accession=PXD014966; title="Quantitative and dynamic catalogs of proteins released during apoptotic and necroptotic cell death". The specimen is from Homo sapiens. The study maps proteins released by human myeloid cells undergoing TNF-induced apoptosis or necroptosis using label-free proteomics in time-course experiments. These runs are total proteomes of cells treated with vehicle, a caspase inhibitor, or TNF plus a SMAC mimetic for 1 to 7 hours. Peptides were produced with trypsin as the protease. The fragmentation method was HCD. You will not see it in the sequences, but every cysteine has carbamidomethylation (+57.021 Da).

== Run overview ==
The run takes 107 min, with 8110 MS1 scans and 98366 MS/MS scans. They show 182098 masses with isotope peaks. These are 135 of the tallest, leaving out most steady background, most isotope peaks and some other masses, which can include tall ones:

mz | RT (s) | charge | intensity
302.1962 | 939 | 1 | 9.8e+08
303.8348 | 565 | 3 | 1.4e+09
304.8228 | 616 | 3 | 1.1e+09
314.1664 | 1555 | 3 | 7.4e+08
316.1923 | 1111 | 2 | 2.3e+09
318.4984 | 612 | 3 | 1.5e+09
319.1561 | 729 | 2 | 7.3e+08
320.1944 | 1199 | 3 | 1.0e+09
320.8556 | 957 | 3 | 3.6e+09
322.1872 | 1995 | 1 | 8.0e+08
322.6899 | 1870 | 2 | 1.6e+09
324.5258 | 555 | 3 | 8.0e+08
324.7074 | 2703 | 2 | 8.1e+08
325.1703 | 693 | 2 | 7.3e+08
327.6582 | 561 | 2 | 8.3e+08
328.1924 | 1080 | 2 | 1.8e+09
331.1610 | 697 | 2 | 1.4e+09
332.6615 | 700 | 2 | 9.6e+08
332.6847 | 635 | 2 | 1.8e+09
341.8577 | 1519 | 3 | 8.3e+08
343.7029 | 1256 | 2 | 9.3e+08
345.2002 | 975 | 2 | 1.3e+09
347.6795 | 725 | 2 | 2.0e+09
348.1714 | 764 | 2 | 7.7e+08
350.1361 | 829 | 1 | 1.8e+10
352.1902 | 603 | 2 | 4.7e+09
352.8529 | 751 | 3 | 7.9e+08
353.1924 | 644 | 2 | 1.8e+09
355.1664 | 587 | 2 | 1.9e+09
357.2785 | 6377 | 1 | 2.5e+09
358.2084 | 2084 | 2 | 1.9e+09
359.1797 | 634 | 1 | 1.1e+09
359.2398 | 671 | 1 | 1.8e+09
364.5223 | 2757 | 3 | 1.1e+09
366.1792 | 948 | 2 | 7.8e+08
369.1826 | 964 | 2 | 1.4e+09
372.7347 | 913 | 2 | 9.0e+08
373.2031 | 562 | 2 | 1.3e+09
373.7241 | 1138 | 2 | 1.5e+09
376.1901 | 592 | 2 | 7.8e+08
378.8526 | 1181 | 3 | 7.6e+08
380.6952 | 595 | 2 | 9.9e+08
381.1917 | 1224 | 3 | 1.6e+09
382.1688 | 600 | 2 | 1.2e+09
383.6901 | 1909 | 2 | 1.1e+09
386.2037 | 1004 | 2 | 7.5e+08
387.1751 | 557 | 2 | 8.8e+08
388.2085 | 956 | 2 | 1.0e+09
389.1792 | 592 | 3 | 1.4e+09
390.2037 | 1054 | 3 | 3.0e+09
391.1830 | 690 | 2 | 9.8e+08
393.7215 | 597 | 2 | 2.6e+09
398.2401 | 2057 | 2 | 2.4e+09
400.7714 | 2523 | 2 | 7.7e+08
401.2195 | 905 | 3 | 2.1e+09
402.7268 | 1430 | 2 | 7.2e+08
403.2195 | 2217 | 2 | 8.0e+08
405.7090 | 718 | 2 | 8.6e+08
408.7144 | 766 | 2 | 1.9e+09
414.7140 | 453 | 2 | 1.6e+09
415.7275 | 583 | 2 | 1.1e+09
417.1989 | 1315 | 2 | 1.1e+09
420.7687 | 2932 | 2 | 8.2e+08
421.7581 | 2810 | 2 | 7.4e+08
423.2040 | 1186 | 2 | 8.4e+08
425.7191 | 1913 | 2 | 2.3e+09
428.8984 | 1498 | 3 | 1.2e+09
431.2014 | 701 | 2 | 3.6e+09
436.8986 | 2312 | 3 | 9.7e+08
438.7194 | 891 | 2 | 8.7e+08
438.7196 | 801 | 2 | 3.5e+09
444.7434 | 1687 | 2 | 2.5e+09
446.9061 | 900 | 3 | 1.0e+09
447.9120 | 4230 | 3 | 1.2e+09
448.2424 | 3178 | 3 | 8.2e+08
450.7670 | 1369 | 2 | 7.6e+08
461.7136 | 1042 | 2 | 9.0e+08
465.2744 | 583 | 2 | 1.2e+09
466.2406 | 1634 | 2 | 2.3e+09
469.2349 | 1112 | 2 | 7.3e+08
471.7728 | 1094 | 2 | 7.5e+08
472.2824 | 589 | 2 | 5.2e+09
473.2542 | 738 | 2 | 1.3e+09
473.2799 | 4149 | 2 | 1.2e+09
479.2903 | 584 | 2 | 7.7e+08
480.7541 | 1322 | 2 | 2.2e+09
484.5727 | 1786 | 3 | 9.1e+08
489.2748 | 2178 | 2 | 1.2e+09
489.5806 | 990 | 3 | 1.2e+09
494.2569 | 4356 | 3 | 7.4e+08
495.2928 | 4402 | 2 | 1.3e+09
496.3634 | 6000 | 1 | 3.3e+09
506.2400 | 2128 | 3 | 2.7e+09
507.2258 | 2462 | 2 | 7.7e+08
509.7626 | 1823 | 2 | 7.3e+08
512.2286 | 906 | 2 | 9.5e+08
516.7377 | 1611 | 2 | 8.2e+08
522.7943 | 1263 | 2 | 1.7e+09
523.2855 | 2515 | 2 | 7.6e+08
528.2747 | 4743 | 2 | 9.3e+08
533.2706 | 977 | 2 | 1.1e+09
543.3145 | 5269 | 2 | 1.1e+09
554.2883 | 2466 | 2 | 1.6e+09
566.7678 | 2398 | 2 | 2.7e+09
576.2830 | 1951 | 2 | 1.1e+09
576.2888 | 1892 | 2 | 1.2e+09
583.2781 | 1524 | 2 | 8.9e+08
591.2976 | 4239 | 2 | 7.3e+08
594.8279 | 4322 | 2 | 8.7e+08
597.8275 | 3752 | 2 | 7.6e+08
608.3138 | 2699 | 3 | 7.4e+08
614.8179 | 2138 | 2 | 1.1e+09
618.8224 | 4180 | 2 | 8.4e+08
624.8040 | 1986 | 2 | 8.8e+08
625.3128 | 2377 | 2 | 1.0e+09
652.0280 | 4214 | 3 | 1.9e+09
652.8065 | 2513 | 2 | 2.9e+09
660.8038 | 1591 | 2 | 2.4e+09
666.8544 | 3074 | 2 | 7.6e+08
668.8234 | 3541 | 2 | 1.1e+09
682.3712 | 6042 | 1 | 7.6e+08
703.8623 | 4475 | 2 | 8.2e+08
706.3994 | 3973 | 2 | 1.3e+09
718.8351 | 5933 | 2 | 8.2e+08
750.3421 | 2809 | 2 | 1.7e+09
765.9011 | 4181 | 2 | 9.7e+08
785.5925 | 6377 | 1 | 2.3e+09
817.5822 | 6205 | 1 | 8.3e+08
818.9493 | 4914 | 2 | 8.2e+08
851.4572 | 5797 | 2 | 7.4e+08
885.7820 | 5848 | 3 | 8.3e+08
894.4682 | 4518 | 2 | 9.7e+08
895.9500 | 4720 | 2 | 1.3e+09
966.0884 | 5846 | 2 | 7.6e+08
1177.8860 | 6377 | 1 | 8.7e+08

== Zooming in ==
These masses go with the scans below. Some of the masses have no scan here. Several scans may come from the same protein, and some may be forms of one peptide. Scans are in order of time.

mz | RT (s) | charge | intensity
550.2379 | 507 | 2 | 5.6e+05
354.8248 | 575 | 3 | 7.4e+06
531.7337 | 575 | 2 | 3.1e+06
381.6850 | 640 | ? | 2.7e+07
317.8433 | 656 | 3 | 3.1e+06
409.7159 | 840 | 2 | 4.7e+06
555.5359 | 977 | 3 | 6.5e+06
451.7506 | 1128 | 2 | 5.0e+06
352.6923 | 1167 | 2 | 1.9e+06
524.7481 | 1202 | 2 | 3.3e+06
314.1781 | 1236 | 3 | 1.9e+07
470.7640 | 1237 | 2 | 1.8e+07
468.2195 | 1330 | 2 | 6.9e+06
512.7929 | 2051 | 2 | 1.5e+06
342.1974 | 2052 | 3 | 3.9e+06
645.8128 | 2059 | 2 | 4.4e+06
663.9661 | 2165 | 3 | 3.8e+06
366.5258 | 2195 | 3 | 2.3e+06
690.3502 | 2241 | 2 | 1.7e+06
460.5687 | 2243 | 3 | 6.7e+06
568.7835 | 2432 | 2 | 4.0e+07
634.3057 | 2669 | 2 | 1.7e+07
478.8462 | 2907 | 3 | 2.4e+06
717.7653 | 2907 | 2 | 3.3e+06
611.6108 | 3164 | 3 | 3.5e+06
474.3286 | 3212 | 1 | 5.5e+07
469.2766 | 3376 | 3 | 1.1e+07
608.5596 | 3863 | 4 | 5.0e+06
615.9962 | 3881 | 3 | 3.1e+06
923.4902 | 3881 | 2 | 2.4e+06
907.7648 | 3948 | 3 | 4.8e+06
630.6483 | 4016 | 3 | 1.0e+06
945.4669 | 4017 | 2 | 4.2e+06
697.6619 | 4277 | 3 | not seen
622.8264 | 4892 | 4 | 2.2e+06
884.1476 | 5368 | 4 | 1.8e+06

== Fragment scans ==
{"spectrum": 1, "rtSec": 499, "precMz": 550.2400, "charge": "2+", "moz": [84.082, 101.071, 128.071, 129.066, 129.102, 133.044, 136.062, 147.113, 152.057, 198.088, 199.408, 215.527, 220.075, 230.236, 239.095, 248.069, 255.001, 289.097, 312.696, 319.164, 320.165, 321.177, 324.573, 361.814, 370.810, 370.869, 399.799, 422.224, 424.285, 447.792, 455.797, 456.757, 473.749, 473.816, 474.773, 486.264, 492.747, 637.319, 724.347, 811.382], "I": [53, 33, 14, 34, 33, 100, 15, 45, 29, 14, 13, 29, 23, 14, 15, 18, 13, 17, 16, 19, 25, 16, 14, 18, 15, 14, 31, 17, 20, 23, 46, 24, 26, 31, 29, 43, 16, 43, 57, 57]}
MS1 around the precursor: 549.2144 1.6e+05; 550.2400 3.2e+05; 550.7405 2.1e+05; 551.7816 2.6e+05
Putative peptide: GACSSSGATSSK, probability 99%
From: DNA/RNA-binding protein KIN17 (KIN, O60870)
Identified fragments: imm. K-NH3 (84.082) | a2 (101.071) | b2 (129.066) | y1-H2O (129.102) | imm. C(cam) (133.044) | y1 (147.113) | b3 (289.097) | y7++ (319.164) | y3 (321.177) | y4 (422.224) | y7 (637.319) | y8 (724.347) | y9 (811.382)

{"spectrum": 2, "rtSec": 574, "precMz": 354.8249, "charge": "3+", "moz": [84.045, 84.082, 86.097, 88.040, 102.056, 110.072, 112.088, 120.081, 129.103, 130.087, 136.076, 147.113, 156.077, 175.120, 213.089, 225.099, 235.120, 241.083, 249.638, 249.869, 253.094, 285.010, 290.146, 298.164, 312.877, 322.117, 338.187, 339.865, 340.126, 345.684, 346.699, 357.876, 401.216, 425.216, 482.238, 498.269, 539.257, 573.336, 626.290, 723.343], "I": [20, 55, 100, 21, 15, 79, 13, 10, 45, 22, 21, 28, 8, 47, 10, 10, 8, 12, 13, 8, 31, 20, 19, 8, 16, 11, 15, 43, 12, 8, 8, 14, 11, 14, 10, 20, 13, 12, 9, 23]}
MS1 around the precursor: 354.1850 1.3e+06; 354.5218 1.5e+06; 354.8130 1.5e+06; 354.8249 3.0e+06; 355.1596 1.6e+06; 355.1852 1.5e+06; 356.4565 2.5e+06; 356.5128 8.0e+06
Putative peptide: SDHPSGGSYR, probability 99%
From: RNA-binding motif protein, X chromosome (RBMX, P38159) (or a close relative)
Identified fragments: imm. D (88.040) | imm. H (110.072) | imm. R-NH3 (112.088) | imm. Y (136.076) | y1 (175.120) | b3-H2O (322.117) | y2 (338.187) | b3 (340.126) | y3 (425.216) | y4 (482.238) | y5 (539.257) | y6 (626.290) | y7 (723.343)

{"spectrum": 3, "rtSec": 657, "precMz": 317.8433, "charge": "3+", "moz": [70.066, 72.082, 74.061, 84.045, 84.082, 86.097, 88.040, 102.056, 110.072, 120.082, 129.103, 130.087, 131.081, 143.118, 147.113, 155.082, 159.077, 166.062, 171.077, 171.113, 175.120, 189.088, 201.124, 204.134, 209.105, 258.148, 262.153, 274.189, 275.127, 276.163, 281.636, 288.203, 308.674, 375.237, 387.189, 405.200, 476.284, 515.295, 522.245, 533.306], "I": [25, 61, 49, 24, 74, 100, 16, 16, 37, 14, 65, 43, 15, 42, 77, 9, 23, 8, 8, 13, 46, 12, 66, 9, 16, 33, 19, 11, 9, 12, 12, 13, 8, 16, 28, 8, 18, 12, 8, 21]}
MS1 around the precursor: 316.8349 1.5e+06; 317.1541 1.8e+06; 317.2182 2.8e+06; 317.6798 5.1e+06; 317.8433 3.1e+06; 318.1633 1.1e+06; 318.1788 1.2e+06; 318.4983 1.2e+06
Putative peptide: AVHHFVNK, probability 40%
From: Pseudouridylate synthase PUS7L (PUS7L, Q9H0K6), if the peptide is right
Identified fragments: imm. V (72.082) | y1++ (74.061) | imm. K-NH3 (84.082) | imm. H (110.072) | imm. F (120.082) | y1-H2O (129.103) | y1-NH3 (130.087) | y2++ (131.081) | a2 (143.118) | y1 (147.113) | b2 (171.113)

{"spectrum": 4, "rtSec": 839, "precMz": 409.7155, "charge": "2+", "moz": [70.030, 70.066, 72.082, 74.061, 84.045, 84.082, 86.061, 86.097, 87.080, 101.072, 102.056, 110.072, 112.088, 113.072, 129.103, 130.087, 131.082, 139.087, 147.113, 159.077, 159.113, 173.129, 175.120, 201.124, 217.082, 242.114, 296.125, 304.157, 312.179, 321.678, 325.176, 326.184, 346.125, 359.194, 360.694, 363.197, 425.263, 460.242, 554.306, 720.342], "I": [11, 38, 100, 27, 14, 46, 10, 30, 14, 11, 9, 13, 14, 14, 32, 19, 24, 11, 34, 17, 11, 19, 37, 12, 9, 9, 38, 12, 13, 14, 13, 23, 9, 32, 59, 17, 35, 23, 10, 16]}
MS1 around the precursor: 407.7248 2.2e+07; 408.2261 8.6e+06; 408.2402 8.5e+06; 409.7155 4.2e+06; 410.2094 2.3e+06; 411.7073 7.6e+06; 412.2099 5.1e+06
Putative peptide: GTTVTPDK, probability 99%
From: Proteasomal ubiquitin receptor ADRM1 (ADRM1, Q16186)
Identified fragments: imm. P (70.066) | imm. V (72.082) | imm. T (74.061) | imm. K-NH3 (84.082) | y1-H2O (129.103) | y1-NH3 (130.087) | a2 (131.082) | y1 (147.113) | b2 (159.077) | b3-H2O (242.114) | y6-H2O++ (321.678) | b4 (359.194) | b5 (460.242)

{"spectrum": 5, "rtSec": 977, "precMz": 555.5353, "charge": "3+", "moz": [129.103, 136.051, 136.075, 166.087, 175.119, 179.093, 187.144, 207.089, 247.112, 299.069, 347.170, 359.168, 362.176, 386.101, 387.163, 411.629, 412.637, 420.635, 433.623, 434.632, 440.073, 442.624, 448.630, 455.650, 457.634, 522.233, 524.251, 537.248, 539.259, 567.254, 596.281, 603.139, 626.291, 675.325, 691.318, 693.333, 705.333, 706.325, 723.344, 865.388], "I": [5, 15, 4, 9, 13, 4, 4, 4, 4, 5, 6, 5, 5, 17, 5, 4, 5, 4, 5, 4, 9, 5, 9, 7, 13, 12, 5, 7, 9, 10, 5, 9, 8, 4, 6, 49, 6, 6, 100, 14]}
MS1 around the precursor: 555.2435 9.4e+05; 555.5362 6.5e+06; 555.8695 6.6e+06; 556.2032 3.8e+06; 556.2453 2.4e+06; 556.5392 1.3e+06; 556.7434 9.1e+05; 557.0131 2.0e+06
Putative peptide: DRDYSDHPSGGSYR and an iron(III) ion in place of three protons (+52.911 Da), position not fixed by the fragments, probability 40%
From: RNA-binding motif protein, X chromosome (RBMX, P38159) (or a close relative), if the peptide is right
Identified fragments: imm. Y (136.075) | y1 (175.119) | y7++ (362.176) | b3 (440.073) | y5-NH3 (522.233) | y5 (539.259) | b4 (603.139) | y6 (626.291) | y7-H2O (705.333) | y7 (723.344)

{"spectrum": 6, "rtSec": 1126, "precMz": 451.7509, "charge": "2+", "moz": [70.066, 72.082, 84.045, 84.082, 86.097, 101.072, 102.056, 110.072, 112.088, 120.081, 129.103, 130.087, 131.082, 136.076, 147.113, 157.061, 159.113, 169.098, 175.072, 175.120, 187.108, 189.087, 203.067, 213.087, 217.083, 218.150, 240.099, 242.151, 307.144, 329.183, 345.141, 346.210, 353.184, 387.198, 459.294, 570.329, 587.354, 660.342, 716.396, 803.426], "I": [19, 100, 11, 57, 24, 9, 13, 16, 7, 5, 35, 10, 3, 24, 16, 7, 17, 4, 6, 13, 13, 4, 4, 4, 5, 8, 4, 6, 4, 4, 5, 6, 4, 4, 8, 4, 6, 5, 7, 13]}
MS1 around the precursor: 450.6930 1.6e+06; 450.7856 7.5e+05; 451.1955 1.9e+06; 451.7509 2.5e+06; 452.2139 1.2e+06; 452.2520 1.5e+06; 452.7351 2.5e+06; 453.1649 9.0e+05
Putative peptide: VSEQLQAK, probability 99%
From: G2/mitotic-specific cyclin-B1 (CCNB1, P14635)
Identified fragments: imm. V (72.082) | imm. E-H2O (84.045) | imm. K-NH3 (84.082) | imm. L/I (86.097) | imm. Q (101.072) | imm. E (102.056) | y1-H2O (129.103) | y1-NH3 (130.087) | y1 (147.113) | a2 (159.113) | b2-H2O (169.098) | b2 (187.108) | int(SE-CO) (189.087) | int(SE) (217.083) | y2 (218.150) | int(QL) (242.151) | y3-NH3 (329.183) | int(SEQ) (345.141) | y3 (346.210) | y4 (459.294) | y5-NH3 (570.329) | y5 (587.354) | y6 (716.396) | y7 (803.426)

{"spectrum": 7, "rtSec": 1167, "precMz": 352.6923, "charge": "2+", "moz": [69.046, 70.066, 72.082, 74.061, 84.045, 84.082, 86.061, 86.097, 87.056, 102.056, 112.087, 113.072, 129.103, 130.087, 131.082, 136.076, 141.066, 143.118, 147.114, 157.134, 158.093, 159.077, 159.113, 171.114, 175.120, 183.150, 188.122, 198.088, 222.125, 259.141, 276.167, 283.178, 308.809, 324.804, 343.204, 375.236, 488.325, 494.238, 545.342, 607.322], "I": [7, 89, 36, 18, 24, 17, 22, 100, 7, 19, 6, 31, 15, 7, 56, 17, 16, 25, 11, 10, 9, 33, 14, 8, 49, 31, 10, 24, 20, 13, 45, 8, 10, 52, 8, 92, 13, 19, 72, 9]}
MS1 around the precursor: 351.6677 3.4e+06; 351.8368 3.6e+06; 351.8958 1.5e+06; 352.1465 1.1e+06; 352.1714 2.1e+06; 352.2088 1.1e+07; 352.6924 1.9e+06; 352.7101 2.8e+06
Putative peptide: INMAGAK, probability 55%
From: G2/mitotic-specific cyclin-B1 (CCNB1, P14635) (or a close relative), if the peptide is right
Identified fragments: imm. K-NH3 (84.082) | imm. L/I (86.097) | imm. N (87.056) | y1-H2O (129.103) | y1-NH3 (130.087) | y1 (147.114)

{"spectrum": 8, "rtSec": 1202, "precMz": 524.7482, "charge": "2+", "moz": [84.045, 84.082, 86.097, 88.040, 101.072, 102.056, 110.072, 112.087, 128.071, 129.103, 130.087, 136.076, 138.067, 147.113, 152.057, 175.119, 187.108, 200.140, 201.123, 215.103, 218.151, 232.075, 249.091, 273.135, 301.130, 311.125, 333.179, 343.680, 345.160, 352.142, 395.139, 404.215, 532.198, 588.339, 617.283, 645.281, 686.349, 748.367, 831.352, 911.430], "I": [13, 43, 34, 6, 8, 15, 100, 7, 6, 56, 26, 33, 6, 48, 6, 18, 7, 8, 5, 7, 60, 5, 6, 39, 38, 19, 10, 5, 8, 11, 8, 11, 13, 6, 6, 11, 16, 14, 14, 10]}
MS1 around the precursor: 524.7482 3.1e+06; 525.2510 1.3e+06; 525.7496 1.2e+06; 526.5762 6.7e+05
Putative peptide: HYCAIADAK, probability 99%
From: 1-phosphatidylinositol 4,5-bisphosphate phosphodiesterase gamma-2 (PLCG2, P16885)
Identified fragments: imm. K-NH3 (84.082) | imm. L/I (86.097) | imm. D (88.040) | imm. H (110.072) | y1-H2O (129.103) | y1-NH3 (130.087) | imm. Y (136.076) | y1 (147.113) | y2-H2O (200.140) | y2-NH3 (201.123) | y2 (218.151) | int(CA) (232.075) | a2 (273.135) | b2 (301.130) | y3 (333.179) | int(CAI) (345.160) | int(YCA) (395.139) | y4 (404.215) | b4 (532.198) | y6 (588.339) | b5 (645.281) | y7 (748.367) | b7 (831.352) | y8 (911.430)

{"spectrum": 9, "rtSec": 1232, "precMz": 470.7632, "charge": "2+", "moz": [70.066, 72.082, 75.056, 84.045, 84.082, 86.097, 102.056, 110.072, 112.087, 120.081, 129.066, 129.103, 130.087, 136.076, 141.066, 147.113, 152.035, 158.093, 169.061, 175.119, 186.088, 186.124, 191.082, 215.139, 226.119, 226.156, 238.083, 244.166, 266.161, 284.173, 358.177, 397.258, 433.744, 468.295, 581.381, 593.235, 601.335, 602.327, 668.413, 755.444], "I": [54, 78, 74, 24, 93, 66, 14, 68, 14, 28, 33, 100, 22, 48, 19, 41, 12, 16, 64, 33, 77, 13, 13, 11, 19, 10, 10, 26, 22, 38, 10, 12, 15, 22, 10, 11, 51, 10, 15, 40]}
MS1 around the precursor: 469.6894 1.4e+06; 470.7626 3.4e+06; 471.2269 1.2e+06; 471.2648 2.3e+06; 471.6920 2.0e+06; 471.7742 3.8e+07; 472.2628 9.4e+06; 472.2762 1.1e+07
Putative peptide: GQSSLALHK, probability 99%
From: Ras-related protein Ral-B (RALB, P11234)
Identified fragments: imm. Q-NH3 (84.045) | imm. K-NH3 (84.082) | imm. L/I (86.097) | imm. H (110.072) | y1-H2O (129.103) | y1-NH3 (130.087) | y1 (147.113) | a2 (158.093) | b2-NH3 (169.061) | b2 (186.088) | y2-H2O (266.161) | y2 (284.173) | y3 (397.258) | y8-NH3++ (433.744) | y4 (468.295) | y5 (581.381) | y6 (668.413) | y7 (755.444)

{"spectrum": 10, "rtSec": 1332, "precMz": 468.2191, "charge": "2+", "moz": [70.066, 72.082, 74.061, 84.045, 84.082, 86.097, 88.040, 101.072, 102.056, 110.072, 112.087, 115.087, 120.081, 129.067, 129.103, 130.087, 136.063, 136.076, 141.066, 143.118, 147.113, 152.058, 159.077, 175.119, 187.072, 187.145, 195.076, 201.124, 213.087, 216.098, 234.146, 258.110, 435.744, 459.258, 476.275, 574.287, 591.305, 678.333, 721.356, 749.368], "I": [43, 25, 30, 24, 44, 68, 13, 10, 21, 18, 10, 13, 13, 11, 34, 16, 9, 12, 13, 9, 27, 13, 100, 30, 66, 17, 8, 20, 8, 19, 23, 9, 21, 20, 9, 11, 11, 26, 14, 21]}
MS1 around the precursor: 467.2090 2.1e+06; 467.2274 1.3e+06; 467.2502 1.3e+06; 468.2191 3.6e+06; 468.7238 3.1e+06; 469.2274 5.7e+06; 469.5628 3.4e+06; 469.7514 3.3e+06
Putative peptide: DAASDLESK, probability 99%
From: Choline kinase alpha (CHKA, P35790)
Identified fragments: imm. E-H2O (84.045) | imm. K-NH3 (84.082) | imm. L/I (86.097) | a1 (88.040) | imm. E (102.056) | y1-H2O (129.103) | y1-NH3 (130.087) | y1 (147.113) | a2 (159.077) | b2 (187.072) | y2 (234.146) | b3 (258.110) | y4 (476.275) | y5 (591.305) | y6 (678.333) | y7 (749.368)

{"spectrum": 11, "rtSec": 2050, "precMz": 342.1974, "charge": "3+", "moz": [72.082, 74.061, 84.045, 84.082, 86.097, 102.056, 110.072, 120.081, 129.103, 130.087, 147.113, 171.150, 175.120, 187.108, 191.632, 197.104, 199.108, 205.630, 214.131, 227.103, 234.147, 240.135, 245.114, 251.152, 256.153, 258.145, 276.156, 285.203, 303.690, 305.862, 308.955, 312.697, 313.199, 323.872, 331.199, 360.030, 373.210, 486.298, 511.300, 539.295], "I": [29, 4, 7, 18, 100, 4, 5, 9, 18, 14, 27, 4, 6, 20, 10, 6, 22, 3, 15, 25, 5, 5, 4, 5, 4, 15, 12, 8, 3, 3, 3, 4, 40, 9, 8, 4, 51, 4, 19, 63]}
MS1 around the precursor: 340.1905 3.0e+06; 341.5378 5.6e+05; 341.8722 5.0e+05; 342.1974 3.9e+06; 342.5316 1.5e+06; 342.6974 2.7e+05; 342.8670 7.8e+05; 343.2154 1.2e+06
Putative peptide: GRVPELPEK, probability 99%
From: Zinc finger CCCH domain-containing protein 13 (ZC3H13, Q5T200)
Identified fragments: imm. V (72.082) | y1++ (74.061) | imm. E-H2O (84.045) | imm. K-NH3 (84.082) | imm. L/I (86.097) | imm. E (102.056) | y1-H2O (129.103) | y1-NH3 (130.087) | y1 (147.113) | y3++ (187.108) | b2-NH3 (197.104) | int(PE-CO) (199.108) | b4++ (205.630) | b2 (214.131) | int(PE) (227.103) | y2-H2O (258.145) | y2 (276.156) | a3 (285.203) | b3 (313.199) | y3 (373.210) | y4 (486.298) | a5 (511.300) | b5 (539.295)

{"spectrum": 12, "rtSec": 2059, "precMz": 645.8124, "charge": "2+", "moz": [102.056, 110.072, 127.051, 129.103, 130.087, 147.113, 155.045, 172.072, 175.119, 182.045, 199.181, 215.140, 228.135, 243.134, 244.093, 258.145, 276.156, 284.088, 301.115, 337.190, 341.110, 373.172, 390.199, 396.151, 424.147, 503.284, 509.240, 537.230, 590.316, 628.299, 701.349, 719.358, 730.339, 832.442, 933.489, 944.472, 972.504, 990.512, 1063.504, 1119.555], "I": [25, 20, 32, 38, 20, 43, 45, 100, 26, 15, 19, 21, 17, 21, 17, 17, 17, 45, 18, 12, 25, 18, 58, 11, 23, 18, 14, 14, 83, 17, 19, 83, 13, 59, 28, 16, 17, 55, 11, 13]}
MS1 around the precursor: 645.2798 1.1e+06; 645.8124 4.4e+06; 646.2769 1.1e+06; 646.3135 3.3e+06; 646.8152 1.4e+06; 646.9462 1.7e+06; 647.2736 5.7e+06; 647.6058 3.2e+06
Putative peptide: GNEGTLESINEK, probability 99%
From: DNA/RNA-binding protein KIN17 (KIN, O60870)
Identified fragments: imm. E (102.056) | y1-H2O (129.103) | y1-NH3 (130.087) | y1 (147.113) | b2-NH3 (155.045) | b2 (172.072) | int(TL) (215.140) | int(IN) (228.135) | int(LE) (243.134) | int(NE) (244.093) | y2-H2O (258.145) | y2 (276.156) | b3-NH3 (284.088) | b3 (301.115) | b4-NH3 (341.110) | y3-NH3 (373.172) | y3 (390.199) | y4 (503.284) | y5 (590.316) | y6-H2O (701.349) | y6 (719.358) | y7 (832.442) | y8 (933.489) | y9-H2O (972.504) | y9 (990.512) | y10 (1119.555)

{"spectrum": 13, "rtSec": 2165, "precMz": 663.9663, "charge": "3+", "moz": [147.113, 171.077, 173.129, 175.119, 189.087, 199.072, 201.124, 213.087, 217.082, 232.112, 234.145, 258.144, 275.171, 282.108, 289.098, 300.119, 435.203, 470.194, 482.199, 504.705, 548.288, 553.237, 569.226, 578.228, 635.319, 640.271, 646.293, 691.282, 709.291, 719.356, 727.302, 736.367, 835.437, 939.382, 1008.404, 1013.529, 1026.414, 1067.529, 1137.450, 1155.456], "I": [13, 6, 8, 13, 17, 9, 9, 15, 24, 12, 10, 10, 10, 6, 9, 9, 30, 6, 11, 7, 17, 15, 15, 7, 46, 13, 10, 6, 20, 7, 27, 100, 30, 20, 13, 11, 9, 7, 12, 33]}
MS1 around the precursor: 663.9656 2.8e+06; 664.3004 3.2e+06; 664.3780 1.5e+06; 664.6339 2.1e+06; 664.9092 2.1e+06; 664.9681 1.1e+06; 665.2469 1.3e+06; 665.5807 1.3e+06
Putative peptide: SEAGHASSPDSEVTSLCQK, probability 99%
From: Zinc finger CCHC domain-containing protein 8 (ZCCHC8, Q6NZY4)
Identified fragments: y1 (147.113) | int(VT-CO) (173.129) | a2 (189.087) | b2-H2O (199.072) | int(VT) (201.124) | int(PD) (213.087) | b2 (217.082) | y2-NH3 (258.144) | y2 (275.171) | int(SPD-H2O) (282.108) | int(CQ) (289.098) | int(SPD) (300.119) | y3 (435.203) | b10++ (470.194) | b5 (482.199) | b11-H2O++ (504.705) | y4 (548.288) | b6 (553.237) | b12-H2O++ (569.226) | b12++ (578.228) | y5 (635.319) | b7 (640.271) | b8-H2O (709.291) | b8 (727.302) | y6 (736.367) | y7 (835.437) | b10 (939.382) | b11-H2O (1008.404) | b11 (1026.414) | b12-H2O (1137.450) | b12 (1155.456)

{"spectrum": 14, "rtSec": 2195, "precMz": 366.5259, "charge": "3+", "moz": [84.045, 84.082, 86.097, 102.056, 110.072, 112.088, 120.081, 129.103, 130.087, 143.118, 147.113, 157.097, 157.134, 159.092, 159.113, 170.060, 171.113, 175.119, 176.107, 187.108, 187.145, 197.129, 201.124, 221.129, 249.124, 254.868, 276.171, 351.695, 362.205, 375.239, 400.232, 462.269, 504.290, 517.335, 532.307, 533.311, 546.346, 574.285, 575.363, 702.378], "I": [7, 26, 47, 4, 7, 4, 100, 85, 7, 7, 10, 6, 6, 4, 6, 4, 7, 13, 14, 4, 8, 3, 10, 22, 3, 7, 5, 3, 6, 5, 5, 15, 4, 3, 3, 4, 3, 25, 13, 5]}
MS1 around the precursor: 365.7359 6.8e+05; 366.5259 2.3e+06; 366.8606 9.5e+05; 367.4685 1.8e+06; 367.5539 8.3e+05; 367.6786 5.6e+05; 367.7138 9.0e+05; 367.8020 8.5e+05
Putative peptide: FTFKPDTNK, probability 99%
From: Pseudouridylate synthase PUS7L (PUS7L, Q9H0K6)
Identified fragments: imm. K-NH3 (84.082) | imm. F (120.081) | y1-H2O (129.103) | y1-NH3 (130.087) | y1 (147.113) | a2 (221.129) | b2 (249.124) | y6++ (351.695) | y3 (362.205) | y5 (574.285) | y6 (702.378)

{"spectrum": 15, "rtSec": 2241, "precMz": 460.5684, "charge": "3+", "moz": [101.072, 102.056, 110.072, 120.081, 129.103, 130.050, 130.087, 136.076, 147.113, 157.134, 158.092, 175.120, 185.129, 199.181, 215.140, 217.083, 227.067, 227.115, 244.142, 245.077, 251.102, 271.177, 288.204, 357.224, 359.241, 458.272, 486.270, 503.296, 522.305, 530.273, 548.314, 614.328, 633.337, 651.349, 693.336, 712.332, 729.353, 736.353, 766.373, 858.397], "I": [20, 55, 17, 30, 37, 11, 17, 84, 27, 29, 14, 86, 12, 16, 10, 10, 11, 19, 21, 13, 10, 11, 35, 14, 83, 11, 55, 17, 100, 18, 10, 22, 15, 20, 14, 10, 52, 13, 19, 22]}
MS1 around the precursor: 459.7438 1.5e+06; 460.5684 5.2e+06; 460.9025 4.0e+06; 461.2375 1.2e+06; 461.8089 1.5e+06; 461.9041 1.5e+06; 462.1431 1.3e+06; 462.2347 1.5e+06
Putative peptide: SRLEQDEYALR, probability 99%
From: Trifunctional enzyme subunit beta, mitochondrial (HADHB, P55084)
Identified fragments: imm. Q (101.072) | imm. E (102.056) | imm. Y (136.076) | int(AL-CO) (157.134) | y1-NH3 (158.092) | y1 (175.120) | int(AL) (185.129) | int(DE-CO) (217.083) | int(DE-H2O) (227.067) | b2-NH3 (227.115) | b2 (244.142) | int(DE) (245.077) | y2-NH3 (271.177) | y2 (288.204) | b3 (357.224) | y3 (359.241) | a4 (458.272) | b4 (486.270) | y4 (522.305) | b5 (614.328) | y5-H2O (633.337) | y5 (651.349) | b6-NH3 (712.332) | b6 (729.353) | y6 (766.373) | b7 (858.397)

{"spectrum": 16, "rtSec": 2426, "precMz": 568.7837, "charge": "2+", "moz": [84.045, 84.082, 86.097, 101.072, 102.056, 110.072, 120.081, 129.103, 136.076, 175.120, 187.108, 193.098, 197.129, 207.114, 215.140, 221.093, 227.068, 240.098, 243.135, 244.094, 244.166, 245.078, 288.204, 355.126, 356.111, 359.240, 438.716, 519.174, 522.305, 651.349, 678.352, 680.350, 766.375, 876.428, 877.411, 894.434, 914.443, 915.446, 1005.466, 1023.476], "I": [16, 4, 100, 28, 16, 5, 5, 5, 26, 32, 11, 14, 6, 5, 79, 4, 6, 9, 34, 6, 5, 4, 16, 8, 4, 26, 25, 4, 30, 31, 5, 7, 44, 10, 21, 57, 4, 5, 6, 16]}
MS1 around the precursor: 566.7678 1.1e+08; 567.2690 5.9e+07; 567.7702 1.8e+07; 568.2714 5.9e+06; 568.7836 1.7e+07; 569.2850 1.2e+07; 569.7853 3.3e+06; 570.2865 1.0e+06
Against scan 15, this peptide measures about 243.13 Da lighter. Shared peaks include that scan's y1, y2, y3, y4, y5 and y6. Shifted by that mass: that scan's b4 to 243.135 (b2 here).
Putative peptide: LEQDEYALR, probability 99%
From: Trifunctional enzyme subunit beta, mitochondrial (HADHB, P55084)
Identified fragments: imm. E-H2O (84.045) | imm. L/I (86.097) | imm. Q (101.072) | imm. E (102.056) | imm. Y (136.076) | y1 (175.120) | a2 (215.140) | int(DE-H2O) (227.068) | b2 (243.135) | int(QD) (244.094) | int(DE) (245.078) | y2 (288.204) | y3 (359.240) | y7-H2O++ (438.716) | y4 (522.305) | y5 (651.349) | y6 (766.375) | y7-H2O (876.428) | y7-NH3 (877.411) | y7 (894.434) | y8-H2O (1005.466) | y8 (1023.476)

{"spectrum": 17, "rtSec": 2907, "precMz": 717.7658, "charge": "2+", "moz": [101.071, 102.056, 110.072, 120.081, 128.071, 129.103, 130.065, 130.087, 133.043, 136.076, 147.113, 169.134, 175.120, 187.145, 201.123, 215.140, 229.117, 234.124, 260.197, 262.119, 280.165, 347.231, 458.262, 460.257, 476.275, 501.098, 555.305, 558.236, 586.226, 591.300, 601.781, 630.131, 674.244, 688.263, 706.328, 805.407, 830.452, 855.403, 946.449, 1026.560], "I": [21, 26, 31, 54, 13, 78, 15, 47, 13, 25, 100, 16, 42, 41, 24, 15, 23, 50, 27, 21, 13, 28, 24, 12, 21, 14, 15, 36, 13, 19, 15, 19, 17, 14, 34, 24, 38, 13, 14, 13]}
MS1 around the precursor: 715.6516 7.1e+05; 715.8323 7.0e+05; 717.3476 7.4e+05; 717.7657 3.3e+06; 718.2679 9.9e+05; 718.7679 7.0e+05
Putative peptide: NFGEEVDDESLK with an iron(III) ion in place of three protons (+52.911 Da); the site is not settled, probability 90%
From: Polyadenylate-binding protein 4 (PABPC4, Q13310)
Identified fragments: imm. E (102.056) | imm. F (120.081) | y1-H2O (129.103) | y1-NH3 (130.087) | y1 (147.113) | int(SL) (201.123) | int(EV) (229.117) | a2 (234.124) | y2 (260.197) | b2 (262.119) | y3 (347.231) | y4-H2O (458.262) | y4 (476.275) | b4 (501.098) | y5 (591.300) | b5 (630.131) | y6 (706.328) | y7 (805.407)

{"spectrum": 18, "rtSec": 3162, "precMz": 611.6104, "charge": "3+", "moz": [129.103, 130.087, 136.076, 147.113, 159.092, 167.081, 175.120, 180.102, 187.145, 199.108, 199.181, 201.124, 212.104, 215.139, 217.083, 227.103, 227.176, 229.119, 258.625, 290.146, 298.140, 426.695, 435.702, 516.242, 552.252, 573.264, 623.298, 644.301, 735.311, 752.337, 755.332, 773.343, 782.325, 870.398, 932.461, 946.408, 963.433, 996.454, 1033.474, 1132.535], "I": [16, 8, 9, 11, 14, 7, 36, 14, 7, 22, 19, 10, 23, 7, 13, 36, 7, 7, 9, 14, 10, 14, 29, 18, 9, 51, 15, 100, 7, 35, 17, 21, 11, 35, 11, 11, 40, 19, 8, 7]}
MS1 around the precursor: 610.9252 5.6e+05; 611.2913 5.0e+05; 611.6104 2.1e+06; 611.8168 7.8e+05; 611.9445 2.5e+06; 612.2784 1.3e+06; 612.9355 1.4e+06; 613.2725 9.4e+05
Putative peptide: WDLHAEPNPEAGPEDR, probability 99%
From: Diacylglycerol kinase zeta (DGKZ, Q13574)
Identified fragments: imm. W (159.092) | y1 (175.120) | int(EP-CO) (199.108) | int(DL-CO) (201.124) | int(PN) (212.104) | int(EP) (227.103) | int(DL) (229.119) | y4++ (258.625) | y2 (290.146) | int(AEP) (298.140) | y8-H2O++ (426.695) | y8++ (435.702) | y4 (516.242) | b4 (552.252) | y5 (573.264) | b5 (623.298) | y6 (644.301) | b6 (752.337) | y7-H2O (755.332) | y7 (773.343) | y8 (870.398) | b8-NH3 (946.408) | b8 (963.433)

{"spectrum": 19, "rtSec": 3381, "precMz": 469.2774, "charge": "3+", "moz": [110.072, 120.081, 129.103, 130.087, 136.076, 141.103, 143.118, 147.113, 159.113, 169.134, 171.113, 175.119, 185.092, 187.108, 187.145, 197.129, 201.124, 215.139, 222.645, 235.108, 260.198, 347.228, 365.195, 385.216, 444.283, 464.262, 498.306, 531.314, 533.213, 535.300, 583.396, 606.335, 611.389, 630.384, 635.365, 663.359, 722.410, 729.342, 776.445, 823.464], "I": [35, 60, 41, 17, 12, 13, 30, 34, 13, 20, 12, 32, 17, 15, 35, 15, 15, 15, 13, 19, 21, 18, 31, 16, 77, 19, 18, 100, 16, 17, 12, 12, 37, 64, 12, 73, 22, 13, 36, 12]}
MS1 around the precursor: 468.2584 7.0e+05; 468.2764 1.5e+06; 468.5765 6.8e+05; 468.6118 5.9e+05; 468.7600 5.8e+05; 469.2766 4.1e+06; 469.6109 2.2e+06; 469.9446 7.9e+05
Putative peptide: LNHVAAGLVSPSLK, probability 99%
From: Serine/arginine-rich splicing factor 11 (SRSF11, Q05519)
Identified fragments: imm. H (110.072) | y1-H2O (129.103) | y1-NH3 (130.087) | int(VA-CO) (143.118) | y1 (147.113) | int(VS-CO) (159.113) | int(VA) (171.113) | int(SP) (185.092) | int(VS) (187.108) | int(SL) (201.124) | y4++ (222.645) | y2 (260.198) | y3 (347.228) | b3 (365.195) | y4 (444.283) | b4 (464.262) | y5 (531.314) | b5 (535.300) | b6 (606.335) | y6 (630.384) | a7 (635.365) | b7 (663.359) | b8 (776.445)

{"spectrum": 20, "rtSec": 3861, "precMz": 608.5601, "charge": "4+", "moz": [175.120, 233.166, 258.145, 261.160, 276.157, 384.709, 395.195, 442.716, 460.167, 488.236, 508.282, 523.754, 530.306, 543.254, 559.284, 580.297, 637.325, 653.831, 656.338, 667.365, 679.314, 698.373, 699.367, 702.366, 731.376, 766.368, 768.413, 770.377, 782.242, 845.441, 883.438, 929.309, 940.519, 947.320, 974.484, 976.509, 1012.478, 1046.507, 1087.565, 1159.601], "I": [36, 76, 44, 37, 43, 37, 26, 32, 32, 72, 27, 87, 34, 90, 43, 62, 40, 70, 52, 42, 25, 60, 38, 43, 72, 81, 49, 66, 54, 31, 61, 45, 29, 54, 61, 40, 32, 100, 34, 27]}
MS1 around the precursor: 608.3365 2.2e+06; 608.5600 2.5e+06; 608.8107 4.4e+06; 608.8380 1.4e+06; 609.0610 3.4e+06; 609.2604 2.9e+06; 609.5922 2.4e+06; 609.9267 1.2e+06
Putative peptide: RQEELNNQLFLYDTHQNLR, probability 99%
From: 1-phosphatidylinositol 4,5-bisphosphate phosphodiesterase gamma-2 (PLCG2, P16885)
Identified fragments: y1 (175.120) | int(LF-CO) (233.166) | int(LF) (261.160) | y6++ (384.709) | b7++ (442.716) | y8++ (523.754) | y4 (530.306) | b4 (543.254) | y9++ (580.297) | y10++ (653.831) | b5 (656.338) | y5 (667.365) | y6 (768.413) | b6 (770.377) | y7 (883.438) | b8 (1012.478) | y8 (1046.507) | y9 (1159.601)
Looks chimeric with: KIEFPLPDEK (2+, m/z 608.34): y2 (276.157) | y4 (488.236) | y6 (698.373) | y7 (845.441) | b8 (940.519) | y8 (974.484) | y9 (1087.565)

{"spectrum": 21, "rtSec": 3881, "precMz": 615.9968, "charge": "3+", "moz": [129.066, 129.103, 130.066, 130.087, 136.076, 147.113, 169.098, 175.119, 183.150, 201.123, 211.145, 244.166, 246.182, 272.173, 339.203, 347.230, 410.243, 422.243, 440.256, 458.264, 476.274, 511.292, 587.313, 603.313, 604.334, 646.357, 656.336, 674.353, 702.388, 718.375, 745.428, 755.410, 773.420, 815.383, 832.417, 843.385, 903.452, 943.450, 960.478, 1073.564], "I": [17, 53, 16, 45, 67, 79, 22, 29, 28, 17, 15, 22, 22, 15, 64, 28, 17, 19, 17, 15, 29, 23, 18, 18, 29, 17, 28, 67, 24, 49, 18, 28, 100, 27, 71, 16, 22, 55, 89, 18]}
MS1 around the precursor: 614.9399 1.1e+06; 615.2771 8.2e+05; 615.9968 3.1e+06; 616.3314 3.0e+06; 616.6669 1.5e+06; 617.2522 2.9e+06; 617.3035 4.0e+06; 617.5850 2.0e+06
Putative peptide: APIQTYVLGANNQETVK, probability 99%
From: CWF19-like protein 1 (CWF19L1, Q69YN2)
Identified fragments: int(GA) (129.066) | y1-H2O (129.103) | y1-NH3 (130.087) | imm. Y (136.076) | y1 (147.113) | b2 (169.098) | int(PI-CO) (183.150) | int(TV) (201.123) | int(PI) (211.145) | y2 (246.182) | int(PIQ) (339.203) | y3 (347.230) | b4 (410.243) | y4-H2O (458.264) | y4 (476.274) | b5 (511.292) | int(PIQTY) (603.313) | y5 (604.334) | a6 (646.357) | b6-H2O (656.336) | b6 (674.353) | int(PIQTYV) (702.388) | y6 (718.375) | a7 (745.428) | b7-H2O (755.410) | b7 (773.420) | y7 (832.417) | y8 (903.452) | y9-NH3 (943.450) | y9 (960.478) | y10 (1073.564)

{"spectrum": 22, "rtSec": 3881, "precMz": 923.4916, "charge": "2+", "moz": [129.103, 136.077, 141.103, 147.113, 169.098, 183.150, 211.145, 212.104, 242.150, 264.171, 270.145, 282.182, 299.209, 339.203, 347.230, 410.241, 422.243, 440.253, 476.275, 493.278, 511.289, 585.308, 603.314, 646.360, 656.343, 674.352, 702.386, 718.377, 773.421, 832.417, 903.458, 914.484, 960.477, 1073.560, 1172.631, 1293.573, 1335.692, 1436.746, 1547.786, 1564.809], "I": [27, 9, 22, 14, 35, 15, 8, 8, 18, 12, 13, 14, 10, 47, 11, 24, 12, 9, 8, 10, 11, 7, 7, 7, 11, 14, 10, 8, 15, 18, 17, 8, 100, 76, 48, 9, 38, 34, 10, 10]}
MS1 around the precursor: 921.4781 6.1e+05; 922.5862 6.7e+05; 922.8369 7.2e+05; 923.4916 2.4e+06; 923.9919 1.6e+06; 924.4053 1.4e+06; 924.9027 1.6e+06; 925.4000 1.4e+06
Same neutral mass as scan 21, in a different charge state and at about the same time. The peaks in common include scan 21's y1, y3, y4, y6, y7, y8, y9 and y10.
Putative peptide: APIQTYVLGANNQETVK, probability 99%
From: CWF19-like protein 1 (CWF19L1, Q69YN2)
Identified fragments: y1-H2O (129.103) | imm. Y (136.077) | a2 (141.103) | y1 (147.113) | b2 (169.098) | int(PI-CO) (183.150) | int(PI) (211.145) | int(IQ) (242.150) | b3-H2O (264.171) | b3 (282.182) | int(PIQ) (339.203) | y3 (347.230) | b4 (410.241) | int(PIQT) (440.253) | y4 (476.275) | b5-H2O (493.278) | b5 (511.289) | int(PIQTY) (603.314) | a6 (646.360) | b6-H2O (656.343) | b6 (674.352) | int(PIQTYV) (702.386) | y6 (718.377) | b7 (773.421) | y7 (832.417) | y8 (903.458) | precursor-H2O++ (914.484) | y9 (960.477) | y10 (1073.560) | y11 (1172.631) | y12 (1335.692) | y13 (1436.746) | y14-NH3 (1547.786) | y14 (1564.809)

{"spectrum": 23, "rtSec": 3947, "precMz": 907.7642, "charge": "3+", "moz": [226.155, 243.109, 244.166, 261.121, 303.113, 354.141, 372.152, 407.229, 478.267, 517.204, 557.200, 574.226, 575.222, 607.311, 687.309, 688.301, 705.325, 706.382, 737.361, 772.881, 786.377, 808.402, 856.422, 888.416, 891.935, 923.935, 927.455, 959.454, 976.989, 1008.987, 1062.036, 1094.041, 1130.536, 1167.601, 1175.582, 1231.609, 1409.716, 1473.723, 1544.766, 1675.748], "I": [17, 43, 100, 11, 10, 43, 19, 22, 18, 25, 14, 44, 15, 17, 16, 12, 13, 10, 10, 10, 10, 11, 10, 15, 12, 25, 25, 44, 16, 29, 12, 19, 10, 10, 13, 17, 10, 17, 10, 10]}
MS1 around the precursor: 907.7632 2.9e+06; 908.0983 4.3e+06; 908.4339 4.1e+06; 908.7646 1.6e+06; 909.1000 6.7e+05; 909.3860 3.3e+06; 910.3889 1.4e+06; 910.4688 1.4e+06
Putative peptide: EGGQYGLVAACAAGGQGHAM(+15.99)IVEAYPK, probability 99%
From: Trifunctional enzyme subunit beta, mitochondrial (HADHB, P55084)
Identified fragments: y2-H2O (226.155) | int(GGQ) (243.109) | y2 (244.166) | int(AAC) (303.113) | b4-H2O (354.141) | b4 (372.152) | y3 (407.229) | y4 (478.267) | b5-H2O (517.204) | b6-H2O (574.226) | y5 (607.311) | b7-H2O (687.309) | b7-NH3 (688.301) | b7 (705.325) | y6 (706.382) | y14++ (737.361) | y15++ (772.881) | b8-H2O (786.377) | y16++ (808.402) | y17-CH4SO++ (856.422) | y17++ (888.416) | y18-CH4SO++ (891.935) | y18++ (923.935) | y19-CH4SO++ (927.455) | y19++ (959.454) | y20-CH4SO++ (976.989) | y20++ (1008.987) | y22-CH4SO++ (1062.036) | y22++ (1094.041) | y23++ (1175.582) | y11 (1231.609) | y14-CH4SO (1409.716) | y14 (1473.723) | y15 (1544.766)

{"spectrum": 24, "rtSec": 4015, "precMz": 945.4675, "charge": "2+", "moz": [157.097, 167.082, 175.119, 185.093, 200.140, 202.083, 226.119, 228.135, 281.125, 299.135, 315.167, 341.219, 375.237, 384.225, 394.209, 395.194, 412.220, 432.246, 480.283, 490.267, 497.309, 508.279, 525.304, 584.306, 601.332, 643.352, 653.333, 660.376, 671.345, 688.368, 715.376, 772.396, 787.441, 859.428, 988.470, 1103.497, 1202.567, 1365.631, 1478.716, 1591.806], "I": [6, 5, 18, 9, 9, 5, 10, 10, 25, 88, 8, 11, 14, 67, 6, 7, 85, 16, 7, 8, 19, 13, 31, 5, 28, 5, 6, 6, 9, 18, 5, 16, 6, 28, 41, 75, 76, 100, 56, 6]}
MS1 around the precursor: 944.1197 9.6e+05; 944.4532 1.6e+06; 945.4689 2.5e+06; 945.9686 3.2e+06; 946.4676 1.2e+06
Putative peptide: PSNILYVDESGNPESIR, probability 99%
From: Ribosomal protein S6 kinase alpha-3 (RPS6KA3, P51812)
Identified fragments: a2 (157.097) | b2-H2O (167.082) | y1 (175.119) | b2 (185.093) | int(NI-CO) (200.140) | int(SN) (202.083) | int(NI) (228.135) | b3-H2O (281.125) | b3 (299.135) | int(SNI) (315.167) | int(NIL) (341.219) | y3 (375.237) | a4 (384.225) | b4-H2O (394.209) | b4-NH3 (395.194) | b4 (412.220) | a5 (497.309) | b5-NH3 (508.279) | b5 (525.304) | y5-NH3 (584.306) | y5 (601.332) | a6 (660.376) | b6-NH3 (671.345) | b6 (688.368) | y6 (715.376) | y7 (772.396) | b7 (787.441) | y8 (859.428) | y9 (988.470) | y10 (1103.497) | y11 (1202.567) | y12 (1365.631) | y13 (1478.716) | y14 (1591.806)

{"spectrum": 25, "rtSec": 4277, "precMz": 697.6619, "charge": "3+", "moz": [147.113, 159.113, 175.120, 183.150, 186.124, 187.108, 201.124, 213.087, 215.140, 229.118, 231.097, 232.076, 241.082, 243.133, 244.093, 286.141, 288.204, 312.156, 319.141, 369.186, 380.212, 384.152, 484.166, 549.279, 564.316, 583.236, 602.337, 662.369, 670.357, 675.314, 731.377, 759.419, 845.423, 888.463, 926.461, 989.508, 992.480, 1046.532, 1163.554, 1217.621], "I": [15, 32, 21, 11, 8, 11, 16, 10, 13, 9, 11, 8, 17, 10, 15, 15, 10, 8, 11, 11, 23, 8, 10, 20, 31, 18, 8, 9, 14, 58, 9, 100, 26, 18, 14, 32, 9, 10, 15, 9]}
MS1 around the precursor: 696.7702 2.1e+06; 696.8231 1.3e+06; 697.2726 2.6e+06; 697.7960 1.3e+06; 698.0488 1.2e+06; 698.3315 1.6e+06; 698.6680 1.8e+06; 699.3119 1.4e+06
Putative peptide: no reliable match

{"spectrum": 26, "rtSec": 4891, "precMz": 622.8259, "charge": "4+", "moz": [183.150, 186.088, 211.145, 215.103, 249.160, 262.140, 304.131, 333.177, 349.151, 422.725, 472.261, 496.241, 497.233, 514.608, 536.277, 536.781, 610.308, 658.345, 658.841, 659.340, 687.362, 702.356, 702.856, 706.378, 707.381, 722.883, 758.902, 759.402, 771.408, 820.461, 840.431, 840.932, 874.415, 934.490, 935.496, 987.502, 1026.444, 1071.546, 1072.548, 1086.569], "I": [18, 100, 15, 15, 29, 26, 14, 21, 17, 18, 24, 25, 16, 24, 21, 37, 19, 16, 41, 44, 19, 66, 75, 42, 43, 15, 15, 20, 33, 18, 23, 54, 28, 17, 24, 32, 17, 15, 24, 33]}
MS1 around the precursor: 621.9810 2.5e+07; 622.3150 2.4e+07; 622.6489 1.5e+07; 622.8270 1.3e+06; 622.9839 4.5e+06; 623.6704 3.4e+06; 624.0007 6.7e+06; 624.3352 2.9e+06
Putative peptide: SHHLQLQVIPVPISCSTTDDIK, probability 60%
From: CWF19-like protein 1 (CWF19L1, Q69YN2), if the peptide is right
Identified fragments: b7++ (422.725) | b8++ (472.261) | y17-H2O++ (934.490) | y9 (1026.444)
Looks chimeric with: GQYISPFHDIPIYADK (3+, m/z 621.98): b2 (186.088) | y2 (262.140) | y3 (333.177) | b3 (349.151) | y4 (496.241) | y6 (706.378) | y9 (1071.546)

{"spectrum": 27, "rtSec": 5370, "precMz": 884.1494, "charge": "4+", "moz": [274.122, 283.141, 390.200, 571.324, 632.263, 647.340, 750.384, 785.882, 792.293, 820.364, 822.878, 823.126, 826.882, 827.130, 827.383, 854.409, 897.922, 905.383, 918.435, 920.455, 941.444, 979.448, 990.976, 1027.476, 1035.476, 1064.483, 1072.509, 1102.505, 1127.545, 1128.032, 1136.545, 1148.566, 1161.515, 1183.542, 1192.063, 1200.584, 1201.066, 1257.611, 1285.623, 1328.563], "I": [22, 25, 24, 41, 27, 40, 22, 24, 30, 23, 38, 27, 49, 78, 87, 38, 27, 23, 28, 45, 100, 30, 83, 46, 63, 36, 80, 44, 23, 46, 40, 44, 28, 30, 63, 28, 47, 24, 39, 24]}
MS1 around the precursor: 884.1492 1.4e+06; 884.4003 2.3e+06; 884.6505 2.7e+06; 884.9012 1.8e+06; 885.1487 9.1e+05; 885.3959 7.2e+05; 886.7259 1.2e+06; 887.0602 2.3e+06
Putative peptide: DNPQGSFDCIQQYVSSHGEVHLDCLGSIQDK, probability 90%
From: RNA polymerase II elongation factor ELL (ELL, P55199)
Identified fragments: int(CI) (274.122) | int(PQG) (283.141) | y3 (390.200) | y6 (647.340) | y14++ (785.882) | y29++++ (826.882) | y29++++ iso1 (827.130) | y29++++ iso2 (827.383) | y15++ (854.409) | y16++ (897.922) | y8 (920.455) | y17++ (941.444) | y18++ (990.976) | y9 (1035.476) | y19++ (1072.509) | y20-H2O++ (1127.545) | y20-NH3++ (1128.032) | y20++ (1136.545) | y10 (1148.566) | y21-NH3++ (1192.063) | y21++ (1200.584) | y11 (1285.623)

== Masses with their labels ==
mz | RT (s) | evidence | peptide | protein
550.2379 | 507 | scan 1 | GACSSSGATSSK | KIN
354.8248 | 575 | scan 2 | SDHPSGGSYR | RBMX (or a close relative)
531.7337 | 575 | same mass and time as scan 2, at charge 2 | SDHPSGGSYR | RBMX (or a close relative)
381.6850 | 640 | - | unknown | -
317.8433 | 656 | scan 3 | AVHHFVNK (only a guess) | PUS7L, if the peptide is right
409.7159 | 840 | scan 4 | GTTVTPDK | ADRM1
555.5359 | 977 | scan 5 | DRDYSDHPSGGSYR with an iron(III) ion in place of three protons (+52.911 Da) (unlocalised) (only a guess) | RBMX (or a close relative), if the peptide is right
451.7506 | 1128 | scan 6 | VSEQLQAK | CCNB1
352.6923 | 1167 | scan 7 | INMAGAK (uncertain) | CCNB1 (or a close relative), if the peptide is right
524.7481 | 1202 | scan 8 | HYCAIADAK | PLCG2
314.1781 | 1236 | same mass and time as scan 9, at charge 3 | GQSSLALHK | RALB
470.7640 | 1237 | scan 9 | GQSSLALHK | RALB
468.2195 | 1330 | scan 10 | DAASDLESK | CHKA
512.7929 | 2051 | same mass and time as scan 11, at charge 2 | GRVPELPEK | ZC3H13
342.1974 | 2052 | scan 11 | GRVPELPEK | ZC3H13
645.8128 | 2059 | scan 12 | GNEGTLESINEK | KIN
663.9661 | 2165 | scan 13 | SEAGHASSPDSEVTSLCQK | ZCCHC8
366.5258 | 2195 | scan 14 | FTFKPDTNK | PUS7L
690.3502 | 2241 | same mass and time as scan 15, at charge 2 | SRLEQDEYALR | HADHB
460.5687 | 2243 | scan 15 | SRLEQDEYALR | HADHB
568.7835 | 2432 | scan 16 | LEQDEYALR | HADHB
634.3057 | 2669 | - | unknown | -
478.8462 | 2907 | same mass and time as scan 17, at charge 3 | NFGEEVDDESLK plus an iron(III) ion in place of three protons (+52.911 Da), site not determined | PABPC4
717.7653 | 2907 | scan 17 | NFGEEVDDESLK, carrying an iron(III) ion in place of three protons (+52.911 Da) at an undetermined site | PABPC4
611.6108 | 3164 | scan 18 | WDLHAEPNPEAGPEDR | DGKZ
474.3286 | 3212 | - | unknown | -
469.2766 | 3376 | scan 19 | LNHVAAGLVSPSLK | SRSF11
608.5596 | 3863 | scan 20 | RQEELNNQLFLYDTHQNLR | PLCG2
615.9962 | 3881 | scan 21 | APIQTYVLGANNQETVK | CWF19L1
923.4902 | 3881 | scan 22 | APIQTYVLGANNQETVK | CWF19L1
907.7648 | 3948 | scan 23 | EGGQYGLVAACAAGGQGHAM(+15.99)IVEAYPK | HADHB
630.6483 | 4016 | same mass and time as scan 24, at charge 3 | PSNILYVDESGNPESIR | RPS6KA3
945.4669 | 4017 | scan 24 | PSNILYVDESGNPESIR | RPS6KA3
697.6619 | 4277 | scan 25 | unknown | -
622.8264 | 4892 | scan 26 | SHHLQLQVIPVPISCSTTDDIK (uncertain) | CWF19L1, if the peptide is right
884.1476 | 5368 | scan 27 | DNPQGSFDCIQQYVSSHGEVHLDCLGSIQDK | ELL

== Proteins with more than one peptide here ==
- Scans 1 and 12: 2 peptides of DNA/RNA-binding protein KIN17 (KIN, O60870). These scans cover residues 210-221 and 352-363 of its 393 residues.
- Scans 8 and 20: 2 peptides of 1-phosphatidylinositol 4,5-bisphosphate phosphodiesterase gamma-2 (PLCG2, P16885). These scans cover residues 494-502 and 1206-1224 of its 1265 residues.
- Scans 15, 16 and 23: 3 peptides of Trifunctional enzyme subunit beta, mitochondrial (HADHB, P55084). These scans cover residues 237-247 and 448-474 of its 474 residues.